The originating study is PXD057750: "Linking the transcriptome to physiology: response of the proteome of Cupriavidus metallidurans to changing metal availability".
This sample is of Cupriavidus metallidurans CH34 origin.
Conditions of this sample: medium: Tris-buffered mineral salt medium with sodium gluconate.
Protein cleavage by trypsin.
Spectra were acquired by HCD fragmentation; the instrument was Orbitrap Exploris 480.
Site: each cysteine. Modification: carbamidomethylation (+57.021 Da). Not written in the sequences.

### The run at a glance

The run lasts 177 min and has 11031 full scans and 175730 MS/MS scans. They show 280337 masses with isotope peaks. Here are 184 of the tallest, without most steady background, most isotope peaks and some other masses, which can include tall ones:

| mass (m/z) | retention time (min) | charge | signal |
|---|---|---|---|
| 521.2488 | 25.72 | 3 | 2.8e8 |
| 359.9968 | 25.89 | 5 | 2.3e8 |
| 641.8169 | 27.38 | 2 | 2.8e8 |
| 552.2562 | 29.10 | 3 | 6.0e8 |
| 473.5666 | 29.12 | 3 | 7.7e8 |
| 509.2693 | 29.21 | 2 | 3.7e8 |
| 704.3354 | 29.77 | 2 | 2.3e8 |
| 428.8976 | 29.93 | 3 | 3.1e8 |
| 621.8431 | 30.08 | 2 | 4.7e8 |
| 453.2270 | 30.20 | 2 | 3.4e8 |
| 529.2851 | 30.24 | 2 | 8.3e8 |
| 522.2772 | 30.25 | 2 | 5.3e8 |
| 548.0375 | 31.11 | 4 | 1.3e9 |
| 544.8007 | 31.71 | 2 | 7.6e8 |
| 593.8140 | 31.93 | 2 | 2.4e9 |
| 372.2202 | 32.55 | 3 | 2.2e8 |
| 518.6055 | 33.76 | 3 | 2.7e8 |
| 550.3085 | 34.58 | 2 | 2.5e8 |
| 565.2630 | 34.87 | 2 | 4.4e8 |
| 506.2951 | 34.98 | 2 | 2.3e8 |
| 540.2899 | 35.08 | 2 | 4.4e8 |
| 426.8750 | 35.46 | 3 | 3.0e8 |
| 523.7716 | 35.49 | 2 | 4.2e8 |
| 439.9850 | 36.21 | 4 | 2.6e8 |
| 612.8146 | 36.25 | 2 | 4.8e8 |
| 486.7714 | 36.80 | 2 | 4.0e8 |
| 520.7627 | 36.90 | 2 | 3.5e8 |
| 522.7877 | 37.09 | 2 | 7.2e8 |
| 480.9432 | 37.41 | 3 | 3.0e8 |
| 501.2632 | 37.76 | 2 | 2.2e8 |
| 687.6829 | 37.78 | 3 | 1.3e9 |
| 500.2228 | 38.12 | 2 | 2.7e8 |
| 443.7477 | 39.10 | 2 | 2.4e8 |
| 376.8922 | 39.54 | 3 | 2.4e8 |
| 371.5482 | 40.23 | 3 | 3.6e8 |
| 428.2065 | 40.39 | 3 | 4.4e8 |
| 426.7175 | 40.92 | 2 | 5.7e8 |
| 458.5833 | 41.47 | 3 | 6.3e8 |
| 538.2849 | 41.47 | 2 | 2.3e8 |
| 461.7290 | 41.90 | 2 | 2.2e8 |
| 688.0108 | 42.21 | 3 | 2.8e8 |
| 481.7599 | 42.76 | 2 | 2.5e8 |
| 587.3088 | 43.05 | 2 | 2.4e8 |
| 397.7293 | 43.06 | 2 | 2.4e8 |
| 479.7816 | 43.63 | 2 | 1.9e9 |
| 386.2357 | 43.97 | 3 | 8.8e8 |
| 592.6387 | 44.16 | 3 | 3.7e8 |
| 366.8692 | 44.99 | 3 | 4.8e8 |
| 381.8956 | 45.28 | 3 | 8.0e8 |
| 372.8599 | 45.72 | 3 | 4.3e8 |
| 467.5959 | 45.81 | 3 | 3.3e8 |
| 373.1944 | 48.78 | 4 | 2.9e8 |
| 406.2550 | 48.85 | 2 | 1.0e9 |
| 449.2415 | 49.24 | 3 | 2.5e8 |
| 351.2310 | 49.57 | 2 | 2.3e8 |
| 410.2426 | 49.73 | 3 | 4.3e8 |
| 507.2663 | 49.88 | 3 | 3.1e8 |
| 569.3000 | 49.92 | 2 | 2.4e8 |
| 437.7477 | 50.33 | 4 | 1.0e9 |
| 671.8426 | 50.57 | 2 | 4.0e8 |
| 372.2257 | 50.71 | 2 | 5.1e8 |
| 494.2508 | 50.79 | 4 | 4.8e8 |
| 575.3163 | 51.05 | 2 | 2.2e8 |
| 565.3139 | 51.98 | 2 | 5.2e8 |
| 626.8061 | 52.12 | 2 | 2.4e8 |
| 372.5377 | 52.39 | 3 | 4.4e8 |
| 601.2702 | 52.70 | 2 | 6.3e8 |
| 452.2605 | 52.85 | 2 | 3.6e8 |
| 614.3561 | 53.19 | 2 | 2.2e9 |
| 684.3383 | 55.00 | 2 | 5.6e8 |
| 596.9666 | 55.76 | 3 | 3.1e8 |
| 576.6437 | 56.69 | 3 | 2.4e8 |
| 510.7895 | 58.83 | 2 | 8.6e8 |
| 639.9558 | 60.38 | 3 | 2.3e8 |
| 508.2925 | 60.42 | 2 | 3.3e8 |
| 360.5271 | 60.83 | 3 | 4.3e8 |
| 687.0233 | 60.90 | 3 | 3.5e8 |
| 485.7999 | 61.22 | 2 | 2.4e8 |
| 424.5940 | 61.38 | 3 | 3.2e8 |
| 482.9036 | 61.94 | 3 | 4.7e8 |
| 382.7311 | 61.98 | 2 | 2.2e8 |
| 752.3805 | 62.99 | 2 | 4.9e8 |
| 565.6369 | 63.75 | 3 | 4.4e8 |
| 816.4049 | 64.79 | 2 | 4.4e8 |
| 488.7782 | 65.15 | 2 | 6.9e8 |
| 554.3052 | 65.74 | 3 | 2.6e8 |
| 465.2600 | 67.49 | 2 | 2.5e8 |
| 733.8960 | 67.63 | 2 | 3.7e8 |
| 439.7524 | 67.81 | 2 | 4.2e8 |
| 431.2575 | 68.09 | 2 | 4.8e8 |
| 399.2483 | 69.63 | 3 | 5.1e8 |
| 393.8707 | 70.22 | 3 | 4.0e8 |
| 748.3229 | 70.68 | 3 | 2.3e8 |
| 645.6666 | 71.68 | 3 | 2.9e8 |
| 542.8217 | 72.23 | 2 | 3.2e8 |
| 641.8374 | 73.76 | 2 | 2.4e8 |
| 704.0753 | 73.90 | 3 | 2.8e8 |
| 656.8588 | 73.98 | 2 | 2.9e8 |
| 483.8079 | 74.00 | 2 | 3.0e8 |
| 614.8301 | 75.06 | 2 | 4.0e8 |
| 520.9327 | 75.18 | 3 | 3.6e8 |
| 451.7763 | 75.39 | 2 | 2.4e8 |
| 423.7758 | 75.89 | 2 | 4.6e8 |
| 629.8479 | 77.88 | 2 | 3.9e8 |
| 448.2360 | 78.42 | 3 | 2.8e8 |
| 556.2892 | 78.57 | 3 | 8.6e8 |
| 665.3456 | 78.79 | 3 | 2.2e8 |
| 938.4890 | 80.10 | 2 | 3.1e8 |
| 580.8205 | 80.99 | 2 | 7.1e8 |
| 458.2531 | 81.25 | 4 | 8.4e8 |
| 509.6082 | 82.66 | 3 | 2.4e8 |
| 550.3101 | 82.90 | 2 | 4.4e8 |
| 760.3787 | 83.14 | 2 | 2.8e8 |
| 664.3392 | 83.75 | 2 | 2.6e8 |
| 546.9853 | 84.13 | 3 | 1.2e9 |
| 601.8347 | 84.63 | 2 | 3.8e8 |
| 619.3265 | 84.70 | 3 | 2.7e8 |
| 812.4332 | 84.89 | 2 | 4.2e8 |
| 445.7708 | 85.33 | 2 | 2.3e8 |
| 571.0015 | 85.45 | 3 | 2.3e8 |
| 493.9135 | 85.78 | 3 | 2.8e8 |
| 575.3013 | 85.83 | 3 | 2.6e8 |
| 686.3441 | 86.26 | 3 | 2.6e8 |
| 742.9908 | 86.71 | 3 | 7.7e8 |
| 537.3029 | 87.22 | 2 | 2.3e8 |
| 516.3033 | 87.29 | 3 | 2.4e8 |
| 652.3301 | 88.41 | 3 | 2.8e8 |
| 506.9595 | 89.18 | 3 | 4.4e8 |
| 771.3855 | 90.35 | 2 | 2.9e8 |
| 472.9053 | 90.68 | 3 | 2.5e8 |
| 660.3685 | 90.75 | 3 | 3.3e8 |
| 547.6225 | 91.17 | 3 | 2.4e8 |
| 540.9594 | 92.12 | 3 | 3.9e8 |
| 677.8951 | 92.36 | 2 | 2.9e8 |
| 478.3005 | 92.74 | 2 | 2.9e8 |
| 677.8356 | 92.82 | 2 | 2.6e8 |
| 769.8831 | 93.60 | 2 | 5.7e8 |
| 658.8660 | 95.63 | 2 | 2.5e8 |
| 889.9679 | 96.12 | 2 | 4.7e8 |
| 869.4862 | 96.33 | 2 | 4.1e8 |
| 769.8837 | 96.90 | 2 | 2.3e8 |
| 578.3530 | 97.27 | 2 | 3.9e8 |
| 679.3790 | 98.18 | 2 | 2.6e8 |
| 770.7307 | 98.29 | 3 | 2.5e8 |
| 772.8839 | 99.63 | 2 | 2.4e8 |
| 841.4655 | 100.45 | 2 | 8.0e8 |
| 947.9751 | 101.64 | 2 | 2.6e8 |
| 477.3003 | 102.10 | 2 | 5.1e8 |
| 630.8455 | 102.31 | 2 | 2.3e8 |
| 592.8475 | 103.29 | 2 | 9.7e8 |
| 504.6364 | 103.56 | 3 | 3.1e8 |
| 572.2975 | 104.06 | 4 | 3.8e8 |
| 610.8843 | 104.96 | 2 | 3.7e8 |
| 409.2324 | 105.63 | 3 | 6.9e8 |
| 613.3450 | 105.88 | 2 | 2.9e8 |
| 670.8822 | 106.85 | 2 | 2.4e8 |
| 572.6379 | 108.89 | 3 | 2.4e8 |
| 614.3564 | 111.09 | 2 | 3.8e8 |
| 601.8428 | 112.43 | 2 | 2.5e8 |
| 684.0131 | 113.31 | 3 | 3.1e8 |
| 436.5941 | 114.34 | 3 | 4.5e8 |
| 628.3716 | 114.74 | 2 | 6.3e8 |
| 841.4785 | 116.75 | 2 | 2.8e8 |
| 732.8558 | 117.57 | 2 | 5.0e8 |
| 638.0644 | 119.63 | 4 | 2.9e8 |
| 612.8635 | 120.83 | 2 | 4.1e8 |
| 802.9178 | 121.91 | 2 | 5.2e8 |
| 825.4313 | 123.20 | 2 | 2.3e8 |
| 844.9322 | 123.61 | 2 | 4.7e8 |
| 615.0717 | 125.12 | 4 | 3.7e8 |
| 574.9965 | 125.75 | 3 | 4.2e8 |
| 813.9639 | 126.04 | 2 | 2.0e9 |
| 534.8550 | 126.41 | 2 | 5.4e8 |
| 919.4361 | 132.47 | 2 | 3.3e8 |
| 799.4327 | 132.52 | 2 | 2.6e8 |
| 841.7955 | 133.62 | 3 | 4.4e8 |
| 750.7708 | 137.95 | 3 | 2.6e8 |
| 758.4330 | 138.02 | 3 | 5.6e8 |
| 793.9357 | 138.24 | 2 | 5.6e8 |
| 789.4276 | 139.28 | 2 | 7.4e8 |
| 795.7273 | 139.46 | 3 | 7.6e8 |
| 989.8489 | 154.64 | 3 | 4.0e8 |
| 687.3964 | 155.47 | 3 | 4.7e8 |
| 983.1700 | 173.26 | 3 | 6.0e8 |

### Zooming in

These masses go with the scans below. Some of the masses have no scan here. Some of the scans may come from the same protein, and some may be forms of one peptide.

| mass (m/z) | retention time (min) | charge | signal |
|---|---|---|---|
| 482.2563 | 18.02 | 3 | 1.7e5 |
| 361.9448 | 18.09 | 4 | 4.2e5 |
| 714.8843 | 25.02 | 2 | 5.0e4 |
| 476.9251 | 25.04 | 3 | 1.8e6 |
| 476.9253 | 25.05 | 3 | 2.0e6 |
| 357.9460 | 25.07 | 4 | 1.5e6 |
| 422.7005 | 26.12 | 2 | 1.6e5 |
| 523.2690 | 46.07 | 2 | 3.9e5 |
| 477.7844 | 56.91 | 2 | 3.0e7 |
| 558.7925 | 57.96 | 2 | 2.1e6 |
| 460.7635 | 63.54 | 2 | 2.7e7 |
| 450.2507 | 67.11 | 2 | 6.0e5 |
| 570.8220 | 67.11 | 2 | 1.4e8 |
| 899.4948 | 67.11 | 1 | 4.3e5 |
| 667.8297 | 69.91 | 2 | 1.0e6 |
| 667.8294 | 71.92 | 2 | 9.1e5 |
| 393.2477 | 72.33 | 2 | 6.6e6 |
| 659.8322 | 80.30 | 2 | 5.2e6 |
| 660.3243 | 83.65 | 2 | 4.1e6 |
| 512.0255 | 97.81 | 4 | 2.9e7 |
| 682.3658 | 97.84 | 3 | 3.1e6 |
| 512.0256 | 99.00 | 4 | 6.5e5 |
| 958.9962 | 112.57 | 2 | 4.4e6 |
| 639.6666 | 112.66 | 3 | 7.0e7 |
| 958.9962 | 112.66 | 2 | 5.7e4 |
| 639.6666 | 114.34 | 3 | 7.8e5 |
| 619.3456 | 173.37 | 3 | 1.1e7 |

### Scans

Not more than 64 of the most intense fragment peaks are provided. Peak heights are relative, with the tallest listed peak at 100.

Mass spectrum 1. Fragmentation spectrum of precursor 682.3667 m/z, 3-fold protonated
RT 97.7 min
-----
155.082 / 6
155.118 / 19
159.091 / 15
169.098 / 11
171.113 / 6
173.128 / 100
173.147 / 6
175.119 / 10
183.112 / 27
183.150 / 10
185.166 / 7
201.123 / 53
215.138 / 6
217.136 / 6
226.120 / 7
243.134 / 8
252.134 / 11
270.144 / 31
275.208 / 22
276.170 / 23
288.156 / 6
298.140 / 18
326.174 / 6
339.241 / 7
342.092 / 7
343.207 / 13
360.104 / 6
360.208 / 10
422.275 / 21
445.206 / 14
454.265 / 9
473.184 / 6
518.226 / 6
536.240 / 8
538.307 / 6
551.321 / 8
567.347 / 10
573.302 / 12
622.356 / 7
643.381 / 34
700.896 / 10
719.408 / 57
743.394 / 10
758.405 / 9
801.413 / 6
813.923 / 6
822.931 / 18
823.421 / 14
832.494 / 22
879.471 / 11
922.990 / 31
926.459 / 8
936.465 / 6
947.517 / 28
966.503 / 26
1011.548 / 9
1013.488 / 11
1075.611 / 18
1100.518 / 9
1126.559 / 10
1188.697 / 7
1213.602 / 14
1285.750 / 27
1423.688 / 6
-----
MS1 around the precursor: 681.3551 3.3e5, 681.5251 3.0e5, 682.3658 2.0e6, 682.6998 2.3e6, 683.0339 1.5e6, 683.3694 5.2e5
Peptide: LSSLEDDPLKDLPAEFKK - confident
Ion assignments: 275.21 y2 | 422.28 y3 | 551.32 y4 | 622.36 y5 | 719.41 y6 | 360.21 y6 2+ | 832.49 y7 | 947.52 y8 | 1075.61 y9 | 538.31 y9 2+ | 1188.70 y10 | 1285.75 y11 | 643.38 y11 2+ | 700.90 y12 2+ | 758.41 y13 2+ | 822.93 y14 2+ | 879.47 y15 2+ | 922.99 y16 2+ | 966.50 y17 2+ | 201.12 b2 | 288.16 b3 | 1213.60 b11 | 813.92 y14-H2O 2+ | 183.11 b2-H2O | 270.14 b3-H2O | 173.13 a2 | 169.10 internal PA | 215.14 internal LE-CO | 243.13 internal LE | 276.17 internal FK | 298.14 internal PAE | 326.17 internal DPL | 339.24 internal PLK | 342.09 internal EDD-H2O | 360.10 internal EDD | 445.21 internal PAEF | 454.27 internal DPLK | 567.35 internal PLKDL | 573.30 internal PAEFK

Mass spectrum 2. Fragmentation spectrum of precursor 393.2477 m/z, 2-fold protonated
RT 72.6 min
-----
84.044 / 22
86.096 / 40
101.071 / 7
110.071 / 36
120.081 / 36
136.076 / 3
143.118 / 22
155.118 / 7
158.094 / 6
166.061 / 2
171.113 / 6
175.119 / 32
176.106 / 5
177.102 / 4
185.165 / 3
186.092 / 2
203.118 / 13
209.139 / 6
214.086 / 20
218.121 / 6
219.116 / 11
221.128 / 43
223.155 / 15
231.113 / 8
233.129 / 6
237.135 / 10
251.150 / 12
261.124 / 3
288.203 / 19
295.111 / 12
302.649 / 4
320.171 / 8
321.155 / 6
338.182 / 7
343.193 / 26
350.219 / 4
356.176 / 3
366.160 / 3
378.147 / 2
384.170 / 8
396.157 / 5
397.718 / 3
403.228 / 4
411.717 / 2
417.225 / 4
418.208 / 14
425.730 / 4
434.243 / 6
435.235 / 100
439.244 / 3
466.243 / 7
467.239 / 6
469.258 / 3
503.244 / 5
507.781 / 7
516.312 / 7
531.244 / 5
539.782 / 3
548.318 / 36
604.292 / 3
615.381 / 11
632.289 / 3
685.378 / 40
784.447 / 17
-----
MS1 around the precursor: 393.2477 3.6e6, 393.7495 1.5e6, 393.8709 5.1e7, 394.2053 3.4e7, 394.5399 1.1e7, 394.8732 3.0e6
Peptide: GIVLDLR - leaning
Ion assignments: 175.12 y1 | 288.20 y2 | 403.23 y3 | 516.31 y4 | 615.38 y5 | 171.11 b2 | 158.09 y1-NH3 | 143.12 a2 | 86.10 imm. L/I
Likely also present: TFM[+15.9949]VHIPYR/3 at m/z 393.87, with 338.18 y2 | 396.16 b3 | 435.24 y3 | 548.32 y4 | 632.29 b5 | 685.38 y5 | 784.45 y6

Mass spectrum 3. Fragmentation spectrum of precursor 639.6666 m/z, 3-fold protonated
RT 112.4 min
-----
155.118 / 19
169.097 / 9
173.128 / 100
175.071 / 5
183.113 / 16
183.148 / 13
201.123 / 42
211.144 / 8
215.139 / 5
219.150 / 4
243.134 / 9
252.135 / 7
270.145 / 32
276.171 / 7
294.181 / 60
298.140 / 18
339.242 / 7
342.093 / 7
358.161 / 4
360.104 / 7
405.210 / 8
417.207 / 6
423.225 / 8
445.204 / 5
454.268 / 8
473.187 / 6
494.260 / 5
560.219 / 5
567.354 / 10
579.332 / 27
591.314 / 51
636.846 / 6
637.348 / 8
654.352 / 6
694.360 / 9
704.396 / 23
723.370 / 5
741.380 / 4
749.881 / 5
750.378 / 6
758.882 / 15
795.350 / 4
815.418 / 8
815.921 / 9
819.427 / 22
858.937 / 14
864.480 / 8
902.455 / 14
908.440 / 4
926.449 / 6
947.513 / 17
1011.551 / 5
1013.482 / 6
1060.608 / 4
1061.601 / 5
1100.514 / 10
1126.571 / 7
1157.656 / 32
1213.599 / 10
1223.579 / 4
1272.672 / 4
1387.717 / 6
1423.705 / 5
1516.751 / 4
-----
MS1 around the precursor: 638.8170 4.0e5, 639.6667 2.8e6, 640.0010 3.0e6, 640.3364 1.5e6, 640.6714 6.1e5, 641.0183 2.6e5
Compared with scan 1, the neutral mass is about 128.10 Da lighter. Shared peaks include that scan's b2 and b11. Shifted by that mass: scan 1's y3 to 294.18 (y2 here), y4 to 423.23 (y3 here), y5 to 494.26 (y4 here), y6 to 591.31 (y5 here), y7 to 704.40 (y6 here).
Peptide: LSSLEDDPLKDLPAEFK - confident
Ion assignments: 294.18 y2 | 423.23 y3 | 494.26 y4 | 591.31 y5 | 704.40 y6 | 819.43 y7 | 947.51 y8 | 1060.61 y9 | 1157.66 y10 | 579.33 y10 2+ | 1272.67 y11 | 636.85 y11 2+ | 1387.72 y12 | 694.36 y12 2+ | 1516.75 y13 | 758.88 y13 2+ | 815.42 y14 2+ | 858.94 y15 2+ | 902.46 y16 2+ | 201.12 b2 | 1213.60 b11 | 276.17 y2-H2O | 405.21 y3-H2O | 749.88 y13-H2O 2+ | 183.11 b2-H2O | 270.15 b3-H2O | 173.13 a2 | 169.10 internal PA | 175.07 internal SS | 183.15 internal PL-CO | 211.14 internal PL | 215.14 internal LE-CO | 243.13 internal LE | 298.14 internal PAE | 339.24 internal PLK | 342.09 internal EDD-H2O | 358.16 internal LED | 360.10 internal EDD | 454.27 internal DPLK | 473.19 internal LEDD | 567.35 internal PLKDL | 637.35 y11 2+ iso1 | 750.38 y13-H2O 2+ iso1 | 815.92 y14 2+ iso1

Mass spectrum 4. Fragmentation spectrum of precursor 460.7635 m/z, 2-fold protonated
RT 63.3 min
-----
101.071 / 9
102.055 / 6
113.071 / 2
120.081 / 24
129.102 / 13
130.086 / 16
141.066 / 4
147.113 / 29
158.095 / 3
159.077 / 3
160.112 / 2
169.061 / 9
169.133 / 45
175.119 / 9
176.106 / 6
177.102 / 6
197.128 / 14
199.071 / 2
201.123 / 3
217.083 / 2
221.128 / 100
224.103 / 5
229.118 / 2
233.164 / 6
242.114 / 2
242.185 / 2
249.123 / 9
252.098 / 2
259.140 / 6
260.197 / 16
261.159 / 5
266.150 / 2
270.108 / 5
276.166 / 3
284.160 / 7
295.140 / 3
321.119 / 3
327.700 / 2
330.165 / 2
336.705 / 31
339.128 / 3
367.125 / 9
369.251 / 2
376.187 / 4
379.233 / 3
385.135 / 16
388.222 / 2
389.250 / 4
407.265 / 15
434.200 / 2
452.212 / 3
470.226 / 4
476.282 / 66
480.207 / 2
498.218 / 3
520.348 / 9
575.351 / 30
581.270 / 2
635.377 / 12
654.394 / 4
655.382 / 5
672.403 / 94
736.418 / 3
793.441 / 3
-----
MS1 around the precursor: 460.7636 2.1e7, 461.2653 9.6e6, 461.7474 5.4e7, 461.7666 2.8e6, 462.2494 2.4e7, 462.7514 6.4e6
Peptide: TFPVSITR - confident
Ion assignments: 175.12 y1 | 276.17 y2 | 389.25 y3 | 476.28 y4 | 575.35 y5 | 672.40 y6 | 336.71 y6 2+ | 249.12 b2 | 158.10 y1-NH3 | 259.14 y2-NH3 | 654.39 y6-H2O | 655.38 y6-NH3 | 327.70 y6-H2O 2+ | 221.13 a2 | 169.13 internal PV-CO | 197.13 internal PV | 201.12 internal SI | 266.15 internal PVS-H2O | 284.16 internal PVS | 120.08 imm. F
Likely also present: EGTDLFLK/2 at m/z 461.75, with 147.11 y1 | 260.20 y2 | 407.27 y3 | 520.35 y4 | 635.38 y5 | 736.42 y6 | 793.44 y7

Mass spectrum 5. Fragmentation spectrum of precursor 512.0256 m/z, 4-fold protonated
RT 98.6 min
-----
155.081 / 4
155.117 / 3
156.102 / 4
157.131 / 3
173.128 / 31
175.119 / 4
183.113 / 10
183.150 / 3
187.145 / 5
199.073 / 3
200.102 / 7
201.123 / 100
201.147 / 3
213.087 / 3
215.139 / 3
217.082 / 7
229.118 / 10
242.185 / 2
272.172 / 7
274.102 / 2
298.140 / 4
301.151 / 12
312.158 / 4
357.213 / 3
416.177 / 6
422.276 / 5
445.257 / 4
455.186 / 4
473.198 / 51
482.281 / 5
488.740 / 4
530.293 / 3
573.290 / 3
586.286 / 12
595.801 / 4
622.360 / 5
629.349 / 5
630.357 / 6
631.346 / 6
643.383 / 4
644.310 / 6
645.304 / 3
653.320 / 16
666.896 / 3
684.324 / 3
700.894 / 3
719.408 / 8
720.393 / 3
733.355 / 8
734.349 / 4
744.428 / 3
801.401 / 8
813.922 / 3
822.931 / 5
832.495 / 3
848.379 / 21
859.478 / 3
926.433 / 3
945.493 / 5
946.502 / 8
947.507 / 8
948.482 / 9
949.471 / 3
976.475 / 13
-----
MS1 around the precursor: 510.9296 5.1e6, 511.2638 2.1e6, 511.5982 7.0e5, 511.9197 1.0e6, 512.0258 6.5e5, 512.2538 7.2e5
The same neutral mass as scan 1, in a different charge state. The peaks in common include that scan's y3, y5, y6, y7, y8, y11 2+, y12 2+ and y14 2+.
Peptide: LSSLEDDPLKDLPAEFKK - confident
Ion assignments: 422.28 y3 | 622.36 y5 | 719.41 y6 | 832.50 y7 | 947.51 y8 | 643.38 y11 2+ | 700.89 y12 2+ | 822.93 y14 2+ | 201.12 b2 | 645.30 b6 | 813.92 y14-H2O 2+ | 183.11 b2-H2O | 173.13 a2 | 298.14 internal PAE | 357.21 internal LKD
Likely also present: GAAASDLSDIFAHVR/3 at m/z 510.60, with 175.12 y1 | 200.10 b3 | 473.20 b6 | 482.28 y4 | 586.29 b7 | 629.35 y5

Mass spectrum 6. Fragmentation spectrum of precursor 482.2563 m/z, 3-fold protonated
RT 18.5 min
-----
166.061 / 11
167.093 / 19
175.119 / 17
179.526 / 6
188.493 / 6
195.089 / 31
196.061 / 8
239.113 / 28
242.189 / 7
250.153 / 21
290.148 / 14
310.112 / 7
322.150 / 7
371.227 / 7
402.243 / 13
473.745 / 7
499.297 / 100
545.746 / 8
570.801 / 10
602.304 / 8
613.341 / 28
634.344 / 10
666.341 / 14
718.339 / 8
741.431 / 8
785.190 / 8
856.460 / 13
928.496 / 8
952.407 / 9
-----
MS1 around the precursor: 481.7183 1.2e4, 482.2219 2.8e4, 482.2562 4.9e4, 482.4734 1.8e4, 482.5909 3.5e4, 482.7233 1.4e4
Peptide: LKEM[+15.9949]ADKNPNLR - confident
Ion assignments: 175.12 y1 | 402.24 y3 | 499.30 y4 | 250.15 y4 2+ | 613.34 y5 | 741.43 y6 | 856.46 y7 | 602.30 y10 2+ | 666.34 y11 2+ | 242.19 b2 | 371.23 b3 | 473.75 b8 2+ | 634.34 y11-CH4SO 2+

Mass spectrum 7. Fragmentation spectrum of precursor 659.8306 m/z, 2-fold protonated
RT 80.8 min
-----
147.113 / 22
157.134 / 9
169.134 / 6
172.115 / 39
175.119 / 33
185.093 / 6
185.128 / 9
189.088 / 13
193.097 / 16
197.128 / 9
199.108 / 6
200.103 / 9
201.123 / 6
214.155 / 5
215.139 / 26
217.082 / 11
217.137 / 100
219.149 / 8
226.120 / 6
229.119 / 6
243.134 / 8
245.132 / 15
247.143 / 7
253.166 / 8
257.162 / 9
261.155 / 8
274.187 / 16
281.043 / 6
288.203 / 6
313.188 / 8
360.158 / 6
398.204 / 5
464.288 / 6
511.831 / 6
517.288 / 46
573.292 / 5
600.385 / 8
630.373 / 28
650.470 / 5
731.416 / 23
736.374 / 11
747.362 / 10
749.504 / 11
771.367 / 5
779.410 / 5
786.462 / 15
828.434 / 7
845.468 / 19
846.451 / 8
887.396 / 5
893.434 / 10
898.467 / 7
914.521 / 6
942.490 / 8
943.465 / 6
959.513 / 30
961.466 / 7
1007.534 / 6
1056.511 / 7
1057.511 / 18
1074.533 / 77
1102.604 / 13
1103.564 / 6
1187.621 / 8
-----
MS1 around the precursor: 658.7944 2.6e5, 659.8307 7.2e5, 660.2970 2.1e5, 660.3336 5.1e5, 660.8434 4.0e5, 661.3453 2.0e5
Peptide: MLDNNTIGWVR - confident
Ion assignments: 175.12 y1 | 274.19 y2 | 517.29 y4 | 630.37 y5 | 731.42 y6 | 845.47 y7 | 959.51 y8 | 1074.53 y9 | 1187.62 y10 | 245.13 b2 | 360.16 b3 | 257.16 y2-NH3 | 828.43 y7-NH3 | 1057.51 y9-NH3 | 217.14 a2 | 197.13 internal TI-H2O | 201.12 internal LD-CO | 215.14 internal TI | 229.12 internal LD
Likely also present: SESTQWQAILR/2 at m/z 659.84, with 217.08 b2 | 288.20 y2 | 600.39 y5 | 786.46 y6 | 914.52 y7 | 1102.60 y9

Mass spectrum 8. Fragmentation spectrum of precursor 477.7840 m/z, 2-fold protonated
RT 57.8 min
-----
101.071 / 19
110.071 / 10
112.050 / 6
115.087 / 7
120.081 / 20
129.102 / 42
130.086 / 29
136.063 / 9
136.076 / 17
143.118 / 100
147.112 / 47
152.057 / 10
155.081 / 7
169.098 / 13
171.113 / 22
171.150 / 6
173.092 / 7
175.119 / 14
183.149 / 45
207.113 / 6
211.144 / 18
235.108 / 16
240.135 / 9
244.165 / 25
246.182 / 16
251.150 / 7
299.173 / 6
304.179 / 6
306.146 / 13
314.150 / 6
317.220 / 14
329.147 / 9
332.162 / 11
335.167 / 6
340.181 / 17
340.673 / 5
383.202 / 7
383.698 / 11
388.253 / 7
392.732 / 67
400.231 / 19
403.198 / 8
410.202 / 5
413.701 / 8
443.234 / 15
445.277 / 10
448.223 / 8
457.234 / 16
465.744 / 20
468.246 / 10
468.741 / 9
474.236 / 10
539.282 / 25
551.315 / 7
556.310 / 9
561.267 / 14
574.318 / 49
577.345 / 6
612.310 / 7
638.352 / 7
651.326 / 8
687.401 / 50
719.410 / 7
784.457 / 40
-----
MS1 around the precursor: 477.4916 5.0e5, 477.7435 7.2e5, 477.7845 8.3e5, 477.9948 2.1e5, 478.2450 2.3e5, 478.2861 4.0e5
Peptide: GLPLEQAVK - confident
Ion assignments: 147.11 y1 | 246.18 y2 | 317.22 y3 | 445.28 y4 | 574.32 y5 | 687.40 y6 | 784.46 y7 | 392.73 y7 2+ | 171.11 b2 | 638.35 b6 | 129.10 y1-H2O | 130.09 y1-NH3 | 556.31 y5-H2O | 143.12 a2 | 183.15 internal LP-CO | 211.14 internal LP | 299.17 internal QAV | 329.15 internal EQA | 468.25 internal PLEQ | 539.28 internal PLEQA | 101.07 imm. Q

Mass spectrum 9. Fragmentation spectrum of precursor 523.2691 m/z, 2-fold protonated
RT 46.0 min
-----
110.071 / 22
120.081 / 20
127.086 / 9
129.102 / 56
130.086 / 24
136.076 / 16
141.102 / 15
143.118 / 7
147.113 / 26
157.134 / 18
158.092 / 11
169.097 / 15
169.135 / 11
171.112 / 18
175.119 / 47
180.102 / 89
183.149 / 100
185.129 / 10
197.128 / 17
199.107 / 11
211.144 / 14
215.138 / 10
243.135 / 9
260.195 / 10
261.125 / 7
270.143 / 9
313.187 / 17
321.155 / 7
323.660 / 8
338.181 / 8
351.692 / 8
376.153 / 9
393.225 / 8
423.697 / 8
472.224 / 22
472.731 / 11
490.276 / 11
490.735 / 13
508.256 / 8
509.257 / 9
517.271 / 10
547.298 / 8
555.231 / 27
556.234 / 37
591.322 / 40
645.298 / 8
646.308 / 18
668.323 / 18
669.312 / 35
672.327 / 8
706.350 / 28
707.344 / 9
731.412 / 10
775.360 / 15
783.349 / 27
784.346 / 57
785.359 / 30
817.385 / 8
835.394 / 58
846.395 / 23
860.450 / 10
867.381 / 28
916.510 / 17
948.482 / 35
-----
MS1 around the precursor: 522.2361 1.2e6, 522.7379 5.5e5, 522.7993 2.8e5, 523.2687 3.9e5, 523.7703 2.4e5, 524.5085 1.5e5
Peptide: PIEDTPAFR - confident
Ion assignments: 175.12 y1 | 393.23 y3 | 490.28 y4 | 591.32 y5 | 706.35 y6 | 835.39 y7 | 948.48 y8 | 211.14 b2 | 158.09 y1-NH3 | 817.39 y7-H2O | 183.15 a2 | 270.14 internal TPA | 120.08 imm. F

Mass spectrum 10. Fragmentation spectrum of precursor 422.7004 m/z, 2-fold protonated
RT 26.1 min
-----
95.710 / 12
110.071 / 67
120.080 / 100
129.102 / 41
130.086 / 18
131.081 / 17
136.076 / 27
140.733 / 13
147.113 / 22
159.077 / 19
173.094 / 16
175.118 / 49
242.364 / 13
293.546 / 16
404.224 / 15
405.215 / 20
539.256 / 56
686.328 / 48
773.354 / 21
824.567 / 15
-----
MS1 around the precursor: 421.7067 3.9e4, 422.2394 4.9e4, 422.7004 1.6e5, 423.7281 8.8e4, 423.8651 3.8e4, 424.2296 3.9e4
Peptide: ASFSNYR - fairly confident
Ion assignments: 175.12 y1 | 539.26 y4 | 686.33 y5 | 773.35 y6 | 159.08 b2 | 131.08 a2 | 120.08 imm. F | 136.08 imm. Y

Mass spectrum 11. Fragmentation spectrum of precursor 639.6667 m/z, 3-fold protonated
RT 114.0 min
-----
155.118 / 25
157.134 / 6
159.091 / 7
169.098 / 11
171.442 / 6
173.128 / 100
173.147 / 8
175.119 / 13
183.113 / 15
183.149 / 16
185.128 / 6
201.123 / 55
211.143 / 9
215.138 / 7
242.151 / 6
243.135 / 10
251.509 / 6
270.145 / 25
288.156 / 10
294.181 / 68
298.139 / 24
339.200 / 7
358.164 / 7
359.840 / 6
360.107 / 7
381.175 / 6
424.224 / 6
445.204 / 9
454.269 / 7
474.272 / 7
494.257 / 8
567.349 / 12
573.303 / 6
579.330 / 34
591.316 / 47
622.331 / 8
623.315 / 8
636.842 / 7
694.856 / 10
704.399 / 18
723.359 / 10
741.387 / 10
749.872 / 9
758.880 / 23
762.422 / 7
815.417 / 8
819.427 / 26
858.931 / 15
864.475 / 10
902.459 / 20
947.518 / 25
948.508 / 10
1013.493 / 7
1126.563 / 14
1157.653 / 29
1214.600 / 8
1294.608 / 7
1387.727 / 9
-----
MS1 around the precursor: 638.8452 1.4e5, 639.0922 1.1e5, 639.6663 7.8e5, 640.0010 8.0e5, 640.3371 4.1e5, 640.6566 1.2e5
The same precursor as scan 3, but 2 min later. Recurring here: that scan's y10, y10 2+, y11 2+, y12, y13 2+, y14 2+, y15 2+ and y16 2+.
Peptide: LSSLEDDPLKDLPAEFK - confident
Ion assignments: 294.18 y2 | 494.26 y4 | 591.32 y5 | 704.40 y6 | 819.43 y7 | 947.52 y8 | 474.27 y8 2+ | 1157.65 y10 | 579.33 y10 2+ | 636.84 y11 2+ | 1387.73 y12 | 758.88 y13 2+ | 815.42 y14 2+ | 858.93 y15 2+ | 902.46 y16 2+ | 201.12 b2 | 288.16 b3 | 573.30 y5-H2O | 749.87 y13-H2O 2+ | 183.11 b2-H2O | 270.15 b3-H2O | 173.13 a2 | 169.10 internal PA | 183.15 internal PL-CO | 211.14 internal PL | 215.14 internal LE-CO | 243.14 internal LE | 298.14 internal PAE | 445.20 internal PAEF | 454.27 internal DPLK | 567.35 internal PLKDL

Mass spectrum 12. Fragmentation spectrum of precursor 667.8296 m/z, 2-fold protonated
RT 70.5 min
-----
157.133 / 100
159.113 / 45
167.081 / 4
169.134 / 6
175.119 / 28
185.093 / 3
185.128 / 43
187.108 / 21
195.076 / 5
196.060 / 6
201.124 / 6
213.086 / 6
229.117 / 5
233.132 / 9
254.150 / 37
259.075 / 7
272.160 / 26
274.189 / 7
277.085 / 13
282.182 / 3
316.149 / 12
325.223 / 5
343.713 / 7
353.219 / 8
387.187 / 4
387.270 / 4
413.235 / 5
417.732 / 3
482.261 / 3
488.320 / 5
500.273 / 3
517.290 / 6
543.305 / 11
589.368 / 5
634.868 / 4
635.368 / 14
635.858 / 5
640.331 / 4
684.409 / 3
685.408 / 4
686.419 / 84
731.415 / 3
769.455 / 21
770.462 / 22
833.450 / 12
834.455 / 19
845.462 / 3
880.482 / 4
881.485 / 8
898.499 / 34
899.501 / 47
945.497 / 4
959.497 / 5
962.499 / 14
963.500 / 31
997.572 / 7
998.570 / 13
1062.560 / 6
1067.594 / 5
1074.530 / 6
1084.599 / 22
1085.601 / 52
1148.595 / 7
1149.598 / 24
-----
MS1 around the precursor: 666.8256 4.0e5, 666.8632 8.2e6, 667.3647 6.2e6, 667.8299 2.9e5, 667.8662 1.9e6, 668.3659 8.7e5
Compared with scan 7, this peptide measures about 16.00 Da heavier. Recurring here: scan 7's y1, y2, y4, y6, y7, y8 and y9.
Peptide: M[+15.9949]LDNNTIGWVR - fairly confident
Ion assignments: 175.12 y1 | 274.19 y2 | 517.29 y4 | 731.42 y6 | 845.46 y7 | 959.50 y8 | 1074.53 y9 | 233.13 a2
Likely also present: AISVEM[+15.9949]PTTLVR/2 at m/z 666.86, with 185.13 b2 | 272.16 b3 | 387.27 y3 | 488.32 y4 | 500.27 b5 | 589.37 y5 | 686.42 y6 | 833.45 y7 | 962.50 y8 | 1148.60 y10

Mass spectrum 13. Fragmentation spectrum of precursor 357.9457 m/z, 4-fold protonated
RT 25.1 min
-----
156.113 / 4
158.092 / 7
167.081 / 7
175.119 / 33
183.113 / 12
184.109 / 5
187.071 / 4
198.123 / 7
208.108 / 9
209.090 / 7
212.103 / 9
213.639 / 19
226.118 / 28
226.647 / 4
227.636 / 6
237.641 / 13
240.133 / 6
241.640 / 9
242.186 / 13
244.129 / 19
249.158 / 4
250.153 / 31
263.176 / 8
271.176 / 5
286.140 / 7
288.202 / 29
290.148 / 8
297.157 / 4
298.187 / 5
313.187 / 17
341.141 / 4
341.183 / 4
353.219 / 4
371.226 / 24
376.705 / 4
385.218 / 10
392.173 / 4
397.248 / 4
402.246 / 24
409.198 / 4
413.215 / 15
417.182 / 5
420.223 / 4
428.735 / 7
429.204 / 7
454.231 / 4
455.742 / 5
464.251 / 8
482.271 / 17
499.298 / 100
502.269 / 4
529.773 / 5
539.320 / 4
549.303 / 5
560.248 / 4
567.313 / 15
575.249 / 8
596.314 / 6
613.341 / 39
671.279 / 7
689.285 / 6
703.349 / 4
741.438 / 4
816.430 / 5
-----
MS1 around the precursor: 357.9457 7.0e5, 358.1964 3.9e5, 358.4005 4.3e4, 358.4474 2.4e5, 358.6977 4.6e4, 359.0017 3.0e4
Against scan 6, this peptide measures about 15.99 Da lighter. Shared peaks include that scan's b2, b3, y1, y3, y4, y4 2+, y5 and y6.
Peptide: LKEMADKNPNLR - confident
Ion assignments: 175.12 y1 | 288.20 y2 | 402.25 y3 | 499.30 y4 | 250.15 y4 2+ | 613.34 y5 | 741.44 y6 | 428.74 y7 2+ | 464.25 y8 2+ | 529.77 y9 2+ | 242.19 b2 | 371.23 b3 | 502.27 b4 | 816.43 b7 | 158.09 y1-NH3 | 271.18 y2-NH3 | 385.22 y3-NH3 | 482.27 y4-NH3 | 241.64 y4-NH3 2+ | 596.31 y5-NH3 | 420.22 y7-NH3 2+ | 455.74 y8-NH3 2+ | 353.22 b3-H2O | 184.11 internal NP-CO | 187.07 internal AD | 212.10 internal NP | 244.13 internal DK

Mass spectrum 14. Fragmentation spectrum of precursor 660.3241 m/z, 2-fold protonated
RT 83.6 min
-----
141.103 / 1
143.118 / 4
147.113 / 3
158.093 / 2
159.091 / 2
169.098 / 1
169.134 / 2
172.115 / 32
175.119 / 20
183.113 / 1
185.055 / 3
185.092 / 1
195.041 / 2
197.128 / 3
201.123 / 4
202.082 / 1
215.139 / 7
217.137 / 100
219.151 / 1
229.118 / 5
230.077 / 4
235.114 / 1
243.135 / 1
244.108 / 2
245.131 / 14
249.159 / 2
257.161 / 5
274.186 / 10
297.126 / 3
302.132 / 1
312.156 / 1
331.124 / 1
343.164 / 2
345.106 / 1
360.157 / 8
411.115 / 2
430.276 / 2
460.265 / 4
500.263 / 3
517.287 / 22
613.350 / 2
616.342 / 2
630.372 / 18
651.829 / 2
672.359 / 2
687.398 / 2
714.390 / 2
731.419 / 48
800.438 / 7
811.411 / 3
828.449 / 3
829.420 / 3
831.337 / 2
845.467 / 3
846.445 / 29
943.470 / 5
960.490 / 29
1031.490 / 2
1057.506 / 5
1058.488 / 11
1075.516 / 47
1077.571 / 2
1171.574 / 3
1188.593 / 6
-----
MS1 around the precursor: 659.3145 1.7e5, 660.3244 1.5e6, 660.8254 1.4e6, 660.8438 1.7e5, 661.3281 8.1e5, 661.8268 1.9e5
Against scan 7, this peptide measures about 0.99 Da heavier. Shared peaks include scan 7's b2, b3, y1, y2, y4, y5 and y6. Shifted by that mass: that scan's y7 to 846.45, y8 to 960.49, y9 to 1075.52, y10 to 1188.59.
Peptide: MLDNN[+0.9840]TIGWVR - confident
Ion assignments: 175.12 y1 | 274.19 y2 | 460.27 y3 | 517.29 y4 | 630.37 y5 | 731.42 y6 | 846.45 y7 | 960.49 y8 | 1075.52 y9 | 1188.59 y10 | 245.13 b2 | 360.16 b3 | 158.09 y1-NH3 | 257.16 y2-NH3 | 500.26 y4-NH3 | 613.35 y5-NH3 | 714.39 y6-NH3 | 829.42 y7-NH3 | 943.47 y8-NH3 | 1057.51 y9-H2O | 1058.49 y9-NH3 | 1171.57 y10-NH3 | 217.14 a2 | 197.13 internal TI-H2O | 201.12 internal LD-CO | 202.08 internal DN-CO | 215.14 internal TI | 229.12 internal LD | 230.08 internal DN | 244.11 internal GW | 331.12 internal NN[+0.9840]T | 345.11 internal DNN[+0.9840] | 159.09 imm. W

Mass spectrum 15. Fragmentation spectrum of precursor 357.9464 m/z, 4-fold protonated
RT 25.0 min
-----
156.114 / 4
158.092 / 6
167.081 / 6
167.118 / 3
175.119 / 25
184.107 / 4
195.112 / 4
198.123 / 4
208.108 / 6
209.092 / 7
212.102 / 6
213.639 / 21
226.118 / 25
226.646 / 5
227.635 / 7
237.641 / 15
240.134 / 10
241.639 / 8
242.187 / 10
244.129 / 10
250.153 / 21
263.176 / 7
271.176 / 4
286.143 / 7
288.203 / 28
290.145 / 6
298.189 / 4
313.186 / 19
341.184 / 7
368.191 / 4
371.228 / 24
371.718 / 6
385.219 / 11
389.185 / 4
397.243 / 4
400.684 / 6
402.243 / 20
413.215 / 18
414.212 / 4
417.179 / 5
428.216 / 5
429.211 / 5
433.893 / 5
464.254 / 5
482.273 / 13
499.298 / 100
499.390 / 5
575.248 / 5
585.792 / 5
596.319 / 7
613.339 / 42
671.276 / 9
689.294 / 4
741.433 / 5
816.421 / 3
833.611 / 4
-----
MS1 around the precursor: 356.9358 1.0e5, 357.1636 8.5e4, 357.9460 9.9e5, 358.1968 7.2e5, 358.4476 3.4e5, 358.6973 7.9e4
The same precursor as scan 13 and at about the same time. The peaks in common include that scan's y1, y2, y3, y4, y4 2+, y5, y6 and y8 2+.
Peptide: LKEMADKNPNLR - confident
Ion assignments: 175.12 y1 | 288.20 y2 | 402.24 y3 | 499.30 y4 | 250.15 y4 2+ | 613.34 y5 | 741.43 y6 | 464.25 y8 2+ | 242.19 b2 | 371.23 b3 | 816.42 b7 | 158.09 y1-NH3 | 271.18 y2-NH3 | 385.22 y3-NH3 | 482.27 y4-NH3 | 241.64 y4-NH3 2+ | 596.32 y5-NH3 | 184.11 internal NP-CO | 212.10 internal NP | 244.13 internal DK | 389.19 internal KEM | 429.21 internal ADKN

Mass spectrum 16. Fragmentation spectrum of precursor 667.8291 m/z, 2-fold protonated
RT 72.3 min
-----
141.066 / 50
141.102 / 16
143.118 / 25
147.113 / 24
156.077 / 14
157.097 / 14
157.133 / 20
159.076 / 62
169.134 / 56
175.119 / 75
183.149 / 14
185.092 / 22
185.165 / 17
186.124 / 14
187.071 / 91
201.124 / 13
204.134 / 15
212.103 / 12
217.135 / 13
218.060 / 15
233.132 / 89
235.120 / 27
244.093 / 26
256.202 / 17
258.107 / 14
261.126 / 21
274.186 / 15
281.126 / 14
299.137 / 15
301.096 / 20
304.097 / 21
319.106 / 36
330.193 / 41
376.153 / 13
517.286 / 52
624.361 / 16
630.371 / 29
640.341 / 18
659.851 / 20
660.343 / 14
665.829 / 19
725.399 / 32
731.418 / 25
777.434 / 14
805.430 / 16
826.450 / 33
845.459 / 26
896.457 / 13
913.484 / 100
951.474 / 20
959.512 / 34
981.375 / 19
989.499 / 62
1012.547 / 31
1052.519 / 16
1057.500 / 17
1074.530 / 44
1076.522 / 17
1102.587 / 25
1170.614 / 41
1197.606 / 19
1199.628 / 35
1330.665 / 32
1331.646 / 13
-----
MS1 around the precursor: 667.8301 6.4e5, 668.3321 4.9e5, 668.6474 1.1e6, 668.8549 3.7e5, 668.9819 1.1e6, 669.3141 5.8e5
Same precursor as scan 12, but 2 min later. Recurring here: that scan's y1, y2, y4, y6, y7, y8 and y9.
Peptide: M[+15.9949]LDNNTIGWVR - confident
Ion assignments: 175.12 y1 | 274.19 y2 | 517.29 y4 | 630.37 y5 | 731.42 y6 | 845.46 y7 | 959.51 y8 | 1074.53 y9 | 261.13 b2 | 376.15 b3 | 1057.50 y9-NH3 | 233.13 a2

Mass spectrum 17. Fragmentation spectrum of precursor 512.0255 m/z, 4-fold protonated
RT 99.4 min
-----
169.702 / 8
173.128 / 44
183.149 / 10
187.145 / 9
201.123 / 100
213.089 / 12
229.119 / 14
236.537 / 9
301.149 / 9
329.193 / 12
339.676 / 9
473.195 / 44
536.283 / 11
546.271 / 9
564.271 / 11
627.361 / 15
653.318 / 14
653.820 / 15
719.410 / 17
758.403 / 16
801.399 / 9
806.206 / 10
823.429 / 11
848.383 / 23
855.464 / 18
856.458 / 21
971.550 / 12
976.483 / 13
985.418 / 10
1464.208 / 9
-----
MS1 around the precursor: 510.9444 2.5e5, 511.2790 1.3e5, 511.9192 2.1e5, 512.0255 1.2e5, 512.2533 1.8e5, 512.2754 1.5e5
Same neutral mass as scan 1, in a different charge state, but 2 min later. Shared peaks include scan 1's b2, y6 and y13 2+.
Peptide: LSSLEDDPLKDLPAEFKK - tentative
Ion assignments: 719.41 y6 | 758.40 y13 2+ | 201.12 b2 | 173.13 a2

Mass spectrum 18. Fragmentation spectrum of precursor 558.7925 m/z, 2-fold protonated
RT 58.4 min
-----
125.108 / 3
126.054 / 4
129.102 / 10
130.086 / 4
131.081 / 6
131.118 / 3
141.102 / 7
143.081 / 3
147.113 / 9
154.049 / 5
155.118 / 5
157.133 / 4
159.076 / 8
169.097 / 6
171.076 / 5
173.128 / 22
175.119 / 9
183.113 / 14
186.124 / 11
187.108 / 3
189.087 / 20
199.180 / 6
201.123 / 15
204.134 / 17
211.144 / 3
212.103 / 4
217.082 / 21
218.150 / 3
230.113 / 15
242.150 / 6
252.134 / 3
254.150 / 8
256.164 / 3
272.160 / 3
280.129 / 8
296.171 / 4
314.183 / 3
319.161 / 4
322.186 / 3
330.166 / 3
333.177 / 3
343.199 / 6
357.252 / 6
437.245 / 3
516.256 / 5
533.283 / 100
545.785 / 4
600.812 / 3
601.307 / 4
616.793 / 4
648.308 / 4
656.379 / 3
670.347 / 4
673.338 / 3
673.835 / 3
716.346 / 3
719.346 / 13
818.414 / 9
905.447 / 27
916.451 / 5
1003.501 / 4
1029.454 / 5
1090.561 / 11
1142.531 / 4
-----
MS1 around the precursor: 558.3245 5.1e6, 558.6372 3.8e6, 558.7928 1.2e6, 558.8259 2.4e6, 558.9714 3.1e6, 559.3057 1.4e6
Relative to scan 3, this peptide measures about 800.41 Da lighter. The peaks in common include scan 3's b2. Shifted by that mass: that scan's y10 to 357.25 (y3 here), y13 to 716.35 (y6 here).
Peptide: LSSLEDDPLK - confident
Ion assignments: 147.11 y1 | 357.25 y3 | 716.35 y6 | 916.45 y8 | 1003.50 y9 | 201.12 b2 | 129.10 y1-H2O | 130.09 y1-NH3 | 183.11 b2-H2O | 173.13 a2

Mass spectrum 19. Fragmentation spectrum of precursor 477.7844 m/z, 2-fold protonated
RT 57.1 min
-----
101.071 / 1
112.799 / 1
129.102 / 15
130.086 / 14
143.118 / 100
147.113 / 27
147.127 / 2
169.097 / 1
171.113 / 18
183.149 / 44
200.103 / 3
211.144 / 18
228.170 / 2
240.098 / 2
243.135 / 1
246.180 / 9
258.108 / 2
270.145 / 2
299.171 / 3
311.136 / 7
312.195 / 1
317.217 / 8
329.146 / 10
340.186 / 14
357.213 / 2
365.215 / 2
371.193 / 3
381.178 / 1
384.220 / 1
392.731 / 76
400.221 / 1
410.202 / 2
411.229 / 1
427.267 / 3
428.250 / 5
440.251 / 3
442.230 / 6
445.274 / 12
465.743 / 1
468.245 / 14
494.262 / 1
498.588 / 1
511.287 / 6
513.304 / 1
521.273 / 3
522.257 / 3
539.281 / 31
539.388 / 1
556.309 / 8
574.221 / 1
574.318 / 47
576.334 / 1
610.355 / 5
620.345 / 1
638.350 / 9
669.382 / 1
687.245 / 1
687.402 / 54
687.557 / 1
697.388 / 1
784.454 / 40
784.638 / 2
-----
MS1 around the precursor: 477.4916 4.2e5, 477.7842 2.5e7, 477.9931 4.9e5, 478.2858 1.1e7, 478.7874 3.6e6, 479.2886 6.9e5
The same precursor as scan 8. Shared peaks include that scan's y1, y2, y3, y4, y5, y6, y7 and y7 2+.
Peptide: GLPLEQAVK - confident
Ion assignments: 147.11 y1 | 246.18 y2 | 317.22 y3 | 445.27 y4 | 574.32 y5 | 687.40 y6 | 784.45 y7 | 392.73 y7 2+ | 171.11 b2 | 638.35 b6 | 129.10 y1-H2O | 130.09 y1-NH3 | 228.17 y2-H2O | 427.27 y4-H2O | 428.25 y4-NH3 | 556.31 y5-H2O | 384.22 y7-NH3 2+ | 620.35 b6-H2O | 143.12 a2 | 610.36 a6 | 183.15 internal LP-CO | 200.10 internal QA | 211.14 internal LP | 240.10 internal EQ-H2O | 243.14 internal LE | 258.11 internal EQ | 299.17 internal QAV | 311.14 internal EQA-H2O | 329.15 internal EQA | 340.19 internal PLE | 371.19 internal LEQ | 442.23 internal LEQA | 468.25 internal PLEQ | 539.28 internal PLEQA | 101.07 imm. Q

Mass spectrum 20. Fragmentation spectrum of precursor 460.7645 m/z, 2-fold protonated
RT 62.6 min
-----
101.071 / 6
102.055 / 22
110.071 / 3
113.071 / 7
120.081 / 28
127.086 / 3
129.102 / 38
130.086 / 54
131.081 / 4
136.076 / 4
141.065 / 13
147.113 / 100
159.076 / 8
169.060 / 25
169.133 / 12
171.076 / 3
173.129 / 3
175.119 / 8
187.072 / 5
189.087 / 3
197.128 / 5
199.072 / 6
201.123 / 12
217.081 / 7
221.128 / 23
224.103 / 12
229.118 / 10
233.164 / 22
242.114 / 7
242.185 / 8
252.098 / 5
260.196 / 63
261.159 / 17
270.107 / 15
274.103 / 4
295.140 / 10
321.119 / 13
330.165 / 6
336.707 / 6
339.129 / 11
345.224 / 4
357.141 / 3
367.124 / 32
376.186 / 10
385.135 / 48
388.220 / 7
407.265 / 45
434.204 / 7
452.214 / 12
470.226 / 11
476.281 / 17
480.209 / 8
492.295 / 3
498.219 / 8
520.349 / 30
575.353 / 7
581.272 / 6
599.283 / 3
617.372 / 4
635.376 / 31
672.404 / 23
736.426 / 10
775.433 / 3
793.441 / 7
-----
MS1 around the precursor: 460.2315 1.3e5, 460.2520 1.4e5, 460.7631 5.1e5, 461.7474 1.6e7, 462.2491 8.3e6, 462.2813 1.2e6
The same precursor as scan 4. Shared peaks include that scan's y1, y4, y5, y6 and y6 2+.
Peptide: TFPVSITR - fairly confident
Ion assignments: 175.12 y1 | 476.28 y4 | 575.35 y5 | 672.40 y6 | 336.71 y6 2+ | 221.13 a2 | 120.08 imm. F
Likely also present: EGTDLFLK/2 at m/z 461.75, with 147.11 y1 | 187.07 b2 | 260.20 y2 | 407.27 y3 | 520.35 y4 | 635.38 y5 | 736.43 y6 | 793.44 y7

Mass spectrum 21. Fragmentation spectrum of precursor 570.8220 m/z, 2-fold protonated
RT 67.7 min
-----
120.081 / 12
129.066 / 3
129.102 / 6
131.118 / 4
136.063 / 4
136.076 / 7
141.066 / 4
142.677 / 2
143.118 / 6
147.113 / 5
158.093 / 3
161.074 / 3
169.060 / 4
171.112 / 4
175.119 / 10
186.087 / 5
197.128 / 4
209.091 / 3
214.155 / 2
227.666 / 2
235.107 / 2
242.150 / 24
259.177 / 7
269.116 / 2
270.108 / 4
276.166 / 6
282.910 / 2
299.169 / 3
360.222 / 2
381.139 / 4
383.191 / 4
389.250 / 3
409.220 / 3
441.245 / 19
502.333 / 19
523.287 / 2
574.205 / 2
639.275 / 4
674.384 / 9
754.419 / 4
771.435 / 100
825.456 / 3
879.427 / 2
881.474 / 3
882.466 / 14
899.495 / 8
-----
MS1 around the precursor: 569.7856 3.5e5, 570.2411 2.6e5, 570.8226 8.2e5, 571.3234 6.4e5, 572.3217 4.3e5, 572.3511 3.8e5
Peptide: AGIQPGDLITR - confident
Ion assignments: 175.12 y1 | 276.17 y2 | 389.25 y3 | 502.33 y4 | 674.38 y6 | 771.44 y7 | 899.50 y8 | 129.07 b2 | 242.15 b3 | 158.09 y1-NH3 | 882.47 y8-NH3 | 441.25 y8-H2O 2+ | 214.16 a3 | 143.12 internal GI-CO | 171.11 internal GI | 270.11 internal PGD | 299.17 internal GIQ | 383.19 internal PGDL

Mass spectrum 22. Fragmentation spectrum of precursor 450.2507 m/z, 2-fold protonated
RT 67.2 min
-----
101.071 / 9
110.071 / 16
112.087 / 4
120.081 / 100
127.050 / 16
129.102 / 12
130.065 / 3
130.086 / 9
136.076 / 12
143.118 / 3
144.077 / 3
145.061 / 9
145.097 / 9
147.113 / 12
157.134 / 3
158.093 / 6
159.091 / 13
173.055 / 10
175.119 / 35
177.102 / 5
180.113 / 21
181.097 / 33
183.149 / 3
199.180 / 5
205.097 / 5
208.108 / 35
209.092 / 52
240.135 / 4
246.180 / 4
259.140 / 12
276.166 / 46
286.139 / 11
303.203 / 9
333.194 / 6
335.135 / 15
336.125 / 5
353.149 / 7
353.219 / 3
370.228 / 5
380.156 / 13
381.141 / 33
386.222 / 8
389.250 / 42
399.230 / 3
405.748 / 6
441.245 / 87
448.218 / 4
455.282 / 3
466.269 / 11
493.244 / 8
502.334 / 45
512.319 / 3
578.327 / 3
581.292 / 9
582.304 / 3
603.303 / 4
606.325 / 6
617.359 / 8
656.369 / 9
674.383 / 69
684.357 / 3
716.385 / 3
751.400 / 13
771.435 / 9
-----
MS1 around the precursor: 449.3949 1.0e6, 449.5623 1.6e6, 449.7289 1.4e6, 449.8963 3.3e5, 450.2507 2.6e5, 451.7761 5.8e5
Relative to scan 21, the neutral mass is about 241.14 Da lighter. The two peak together, so the shorter may have broken off the longer in the ion source. The peaks in common include that scan's y1, y2, y3, y4, y6 and y7.
Peptide: QPGDLITR - confident
Ion assignments: 175.12 y1 | 276.17 y2 | 389.25 y3 | 502.33 y4 | 617.36 y5 | 674.38 y6 | 771.44 y7 | 386.22 y7 2+ | 158.09 y1-NH3 | 259.14 y2-NH3 | 656.37 y6-H2O | 208.11 b2-H2O | 209.09 b2-NH3 | 380.16 b4-H2O | 381.14 b4-NH3 | 493.24 b5-H2O | 606.33 b6-H2O | 101.07 a1 | 441.25 p-H2O 2+ | 145.06 internal GD-CO | 173.06 internal GD | 286.14 internal GDL | 112.09 imm. R-NH3

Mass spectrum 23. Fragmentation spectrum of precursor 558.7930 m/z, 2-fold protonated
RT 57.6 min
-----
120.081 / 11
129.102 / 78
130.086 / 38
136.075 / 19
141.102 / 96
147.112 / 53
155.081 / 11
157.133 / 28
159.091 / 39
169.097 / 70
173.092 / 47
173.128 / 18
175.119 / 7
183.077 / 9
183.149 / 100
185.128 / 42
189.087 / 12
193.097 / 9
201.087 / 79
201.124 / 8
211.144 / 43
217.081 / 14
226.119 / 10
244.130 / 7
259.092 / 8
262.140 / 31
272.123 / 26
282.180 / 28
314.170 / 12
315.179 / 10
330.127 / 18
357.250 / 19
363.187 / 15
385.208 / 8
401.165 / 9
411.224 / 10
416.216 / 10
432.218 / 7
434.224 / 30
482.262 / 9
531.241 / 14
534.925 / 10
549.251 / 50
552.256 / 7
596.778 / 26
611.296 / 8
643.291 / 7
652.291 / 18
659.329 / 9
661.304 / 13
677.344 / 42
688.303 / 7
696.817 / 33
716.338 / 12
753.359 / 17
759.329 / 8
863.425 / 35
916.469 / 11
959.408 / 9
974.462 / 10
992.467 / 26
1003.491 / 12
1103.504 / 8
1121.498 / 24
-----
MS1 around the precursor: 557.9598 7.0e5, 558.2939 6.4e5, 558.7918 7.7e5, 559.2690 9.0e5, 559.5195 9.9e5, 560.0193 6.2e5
Same precursor as scan 18. Shared peaks include scan 18's b2, y1, y3, y6, y8 and y9.
Peptide: LSSLEDDPLK - fairly confident
Ion assignments: 147.11 y1 | 357.25 y3 | 716.34 y6 | 916.47 y8 | 1003.49 y9 | 201.12 b2 | 129.10 y1-H2O | 130.09 y1-NH3 | 173.13 a2
Likely also present: APLAEAEEWKDATDK/3 at m/z 558.61, with 169.10 b2 | 262.14 y2 | 282.18 b3 | 363.19 y3 | 434.22 y4 | 482.26 b5 | 549.25 y5 | 677.34 y6 | 863.43 y7 | 992.47 y8

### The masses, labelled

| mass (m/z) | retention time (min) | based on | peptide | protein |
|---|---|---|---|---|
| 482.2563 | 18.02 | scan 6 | LKEM[+15.9949]ADKNPNLR | ctpA |
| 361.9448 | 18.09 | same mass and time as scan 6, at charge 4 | LKEM[+15.9949]ADKNPNLR | ctpA |
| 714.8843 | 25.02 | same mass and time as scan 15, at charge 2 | LKEMADKNPNLR | ctpA |
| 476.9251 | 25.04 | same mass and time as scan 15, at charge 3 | LKEMADKNPNLR | ctpA |
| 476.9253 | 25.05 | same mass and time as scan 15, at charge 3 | LKEMADKNPNLR | ctpA |
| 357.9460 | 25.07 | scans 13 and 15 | LKEMADKNPNLR | ctpA |
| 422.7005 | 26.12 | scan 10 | ASFSNYR | ctpA |
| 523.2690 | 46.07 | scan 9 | PIEDTPAFR | ctpA |
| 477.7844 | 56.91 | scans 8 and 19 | GLPLEQAVK | ctpA |
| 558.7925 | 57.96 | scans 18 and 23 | LSSLEDDPLK | ctpA |
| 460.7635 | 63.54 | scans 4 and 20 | TFPVSITR | ctpA |
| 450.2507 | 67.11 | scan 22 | QPGDLITR | ctpA |
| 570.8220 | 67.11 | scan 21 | AGIQPGDLITR | ctpA |
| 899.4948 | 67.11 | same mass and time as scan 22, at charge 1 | QPGDLITR | ctpA |
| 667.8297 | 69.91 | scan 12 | M[+15.9949]LDNNTIGWVR | ctpA |
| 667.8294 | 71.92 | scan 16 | M[+15.9949]LDNNTIGWVR | ctpA |
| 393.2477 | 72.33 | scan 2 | GIVLDLR (uncertain) | ctpA, if the peptide is right |
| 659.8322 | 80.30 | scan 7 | MLDNNTIGWVR | ctpA |
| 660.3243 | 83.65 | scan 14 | MLDNN[+0.9840]TIGWVR | ctpA |
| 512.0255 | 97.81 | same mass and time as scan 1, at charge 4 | LSSLEDDPLKDLPAEFKK | ctpA |
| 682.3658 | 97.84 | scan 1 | LSSLEDDPLKDLPAEFKK | ctpA |
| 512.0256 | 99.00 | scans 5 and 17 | LSSLEDDPLKDLPAEFKK | ctpA |
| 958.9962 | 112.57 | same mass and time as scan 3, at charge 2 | LSSLEDDPLKDLPAEFK | ctpA |
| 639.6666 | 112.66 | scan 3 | LSSLEDDPLKDLPAEFK | ctpA |
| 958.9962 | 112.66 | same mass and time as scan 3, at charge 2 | LSSLEDDPLKDLPAEFK | ctpA |
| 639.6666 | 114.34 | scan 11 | LSSLEDDPLKDLPAEFK | ctpA |
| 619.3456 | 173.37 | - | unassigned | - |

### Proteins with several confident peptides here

- Scans 1, 3, 4, 5, 6, 7, 8, 9, 10, 11, 12, 13, 14, 15, 16, 18, 19, 20, 21, 22 and 23: 11 peptides of C-terminal processing peptidase (ctpA, Q1LRU0). These scans cover residues 118-137, 145-153, 175-182, 194-204, 220-231 and 278-302 of its 535 residues. Scans 2 and 17 may belong here too.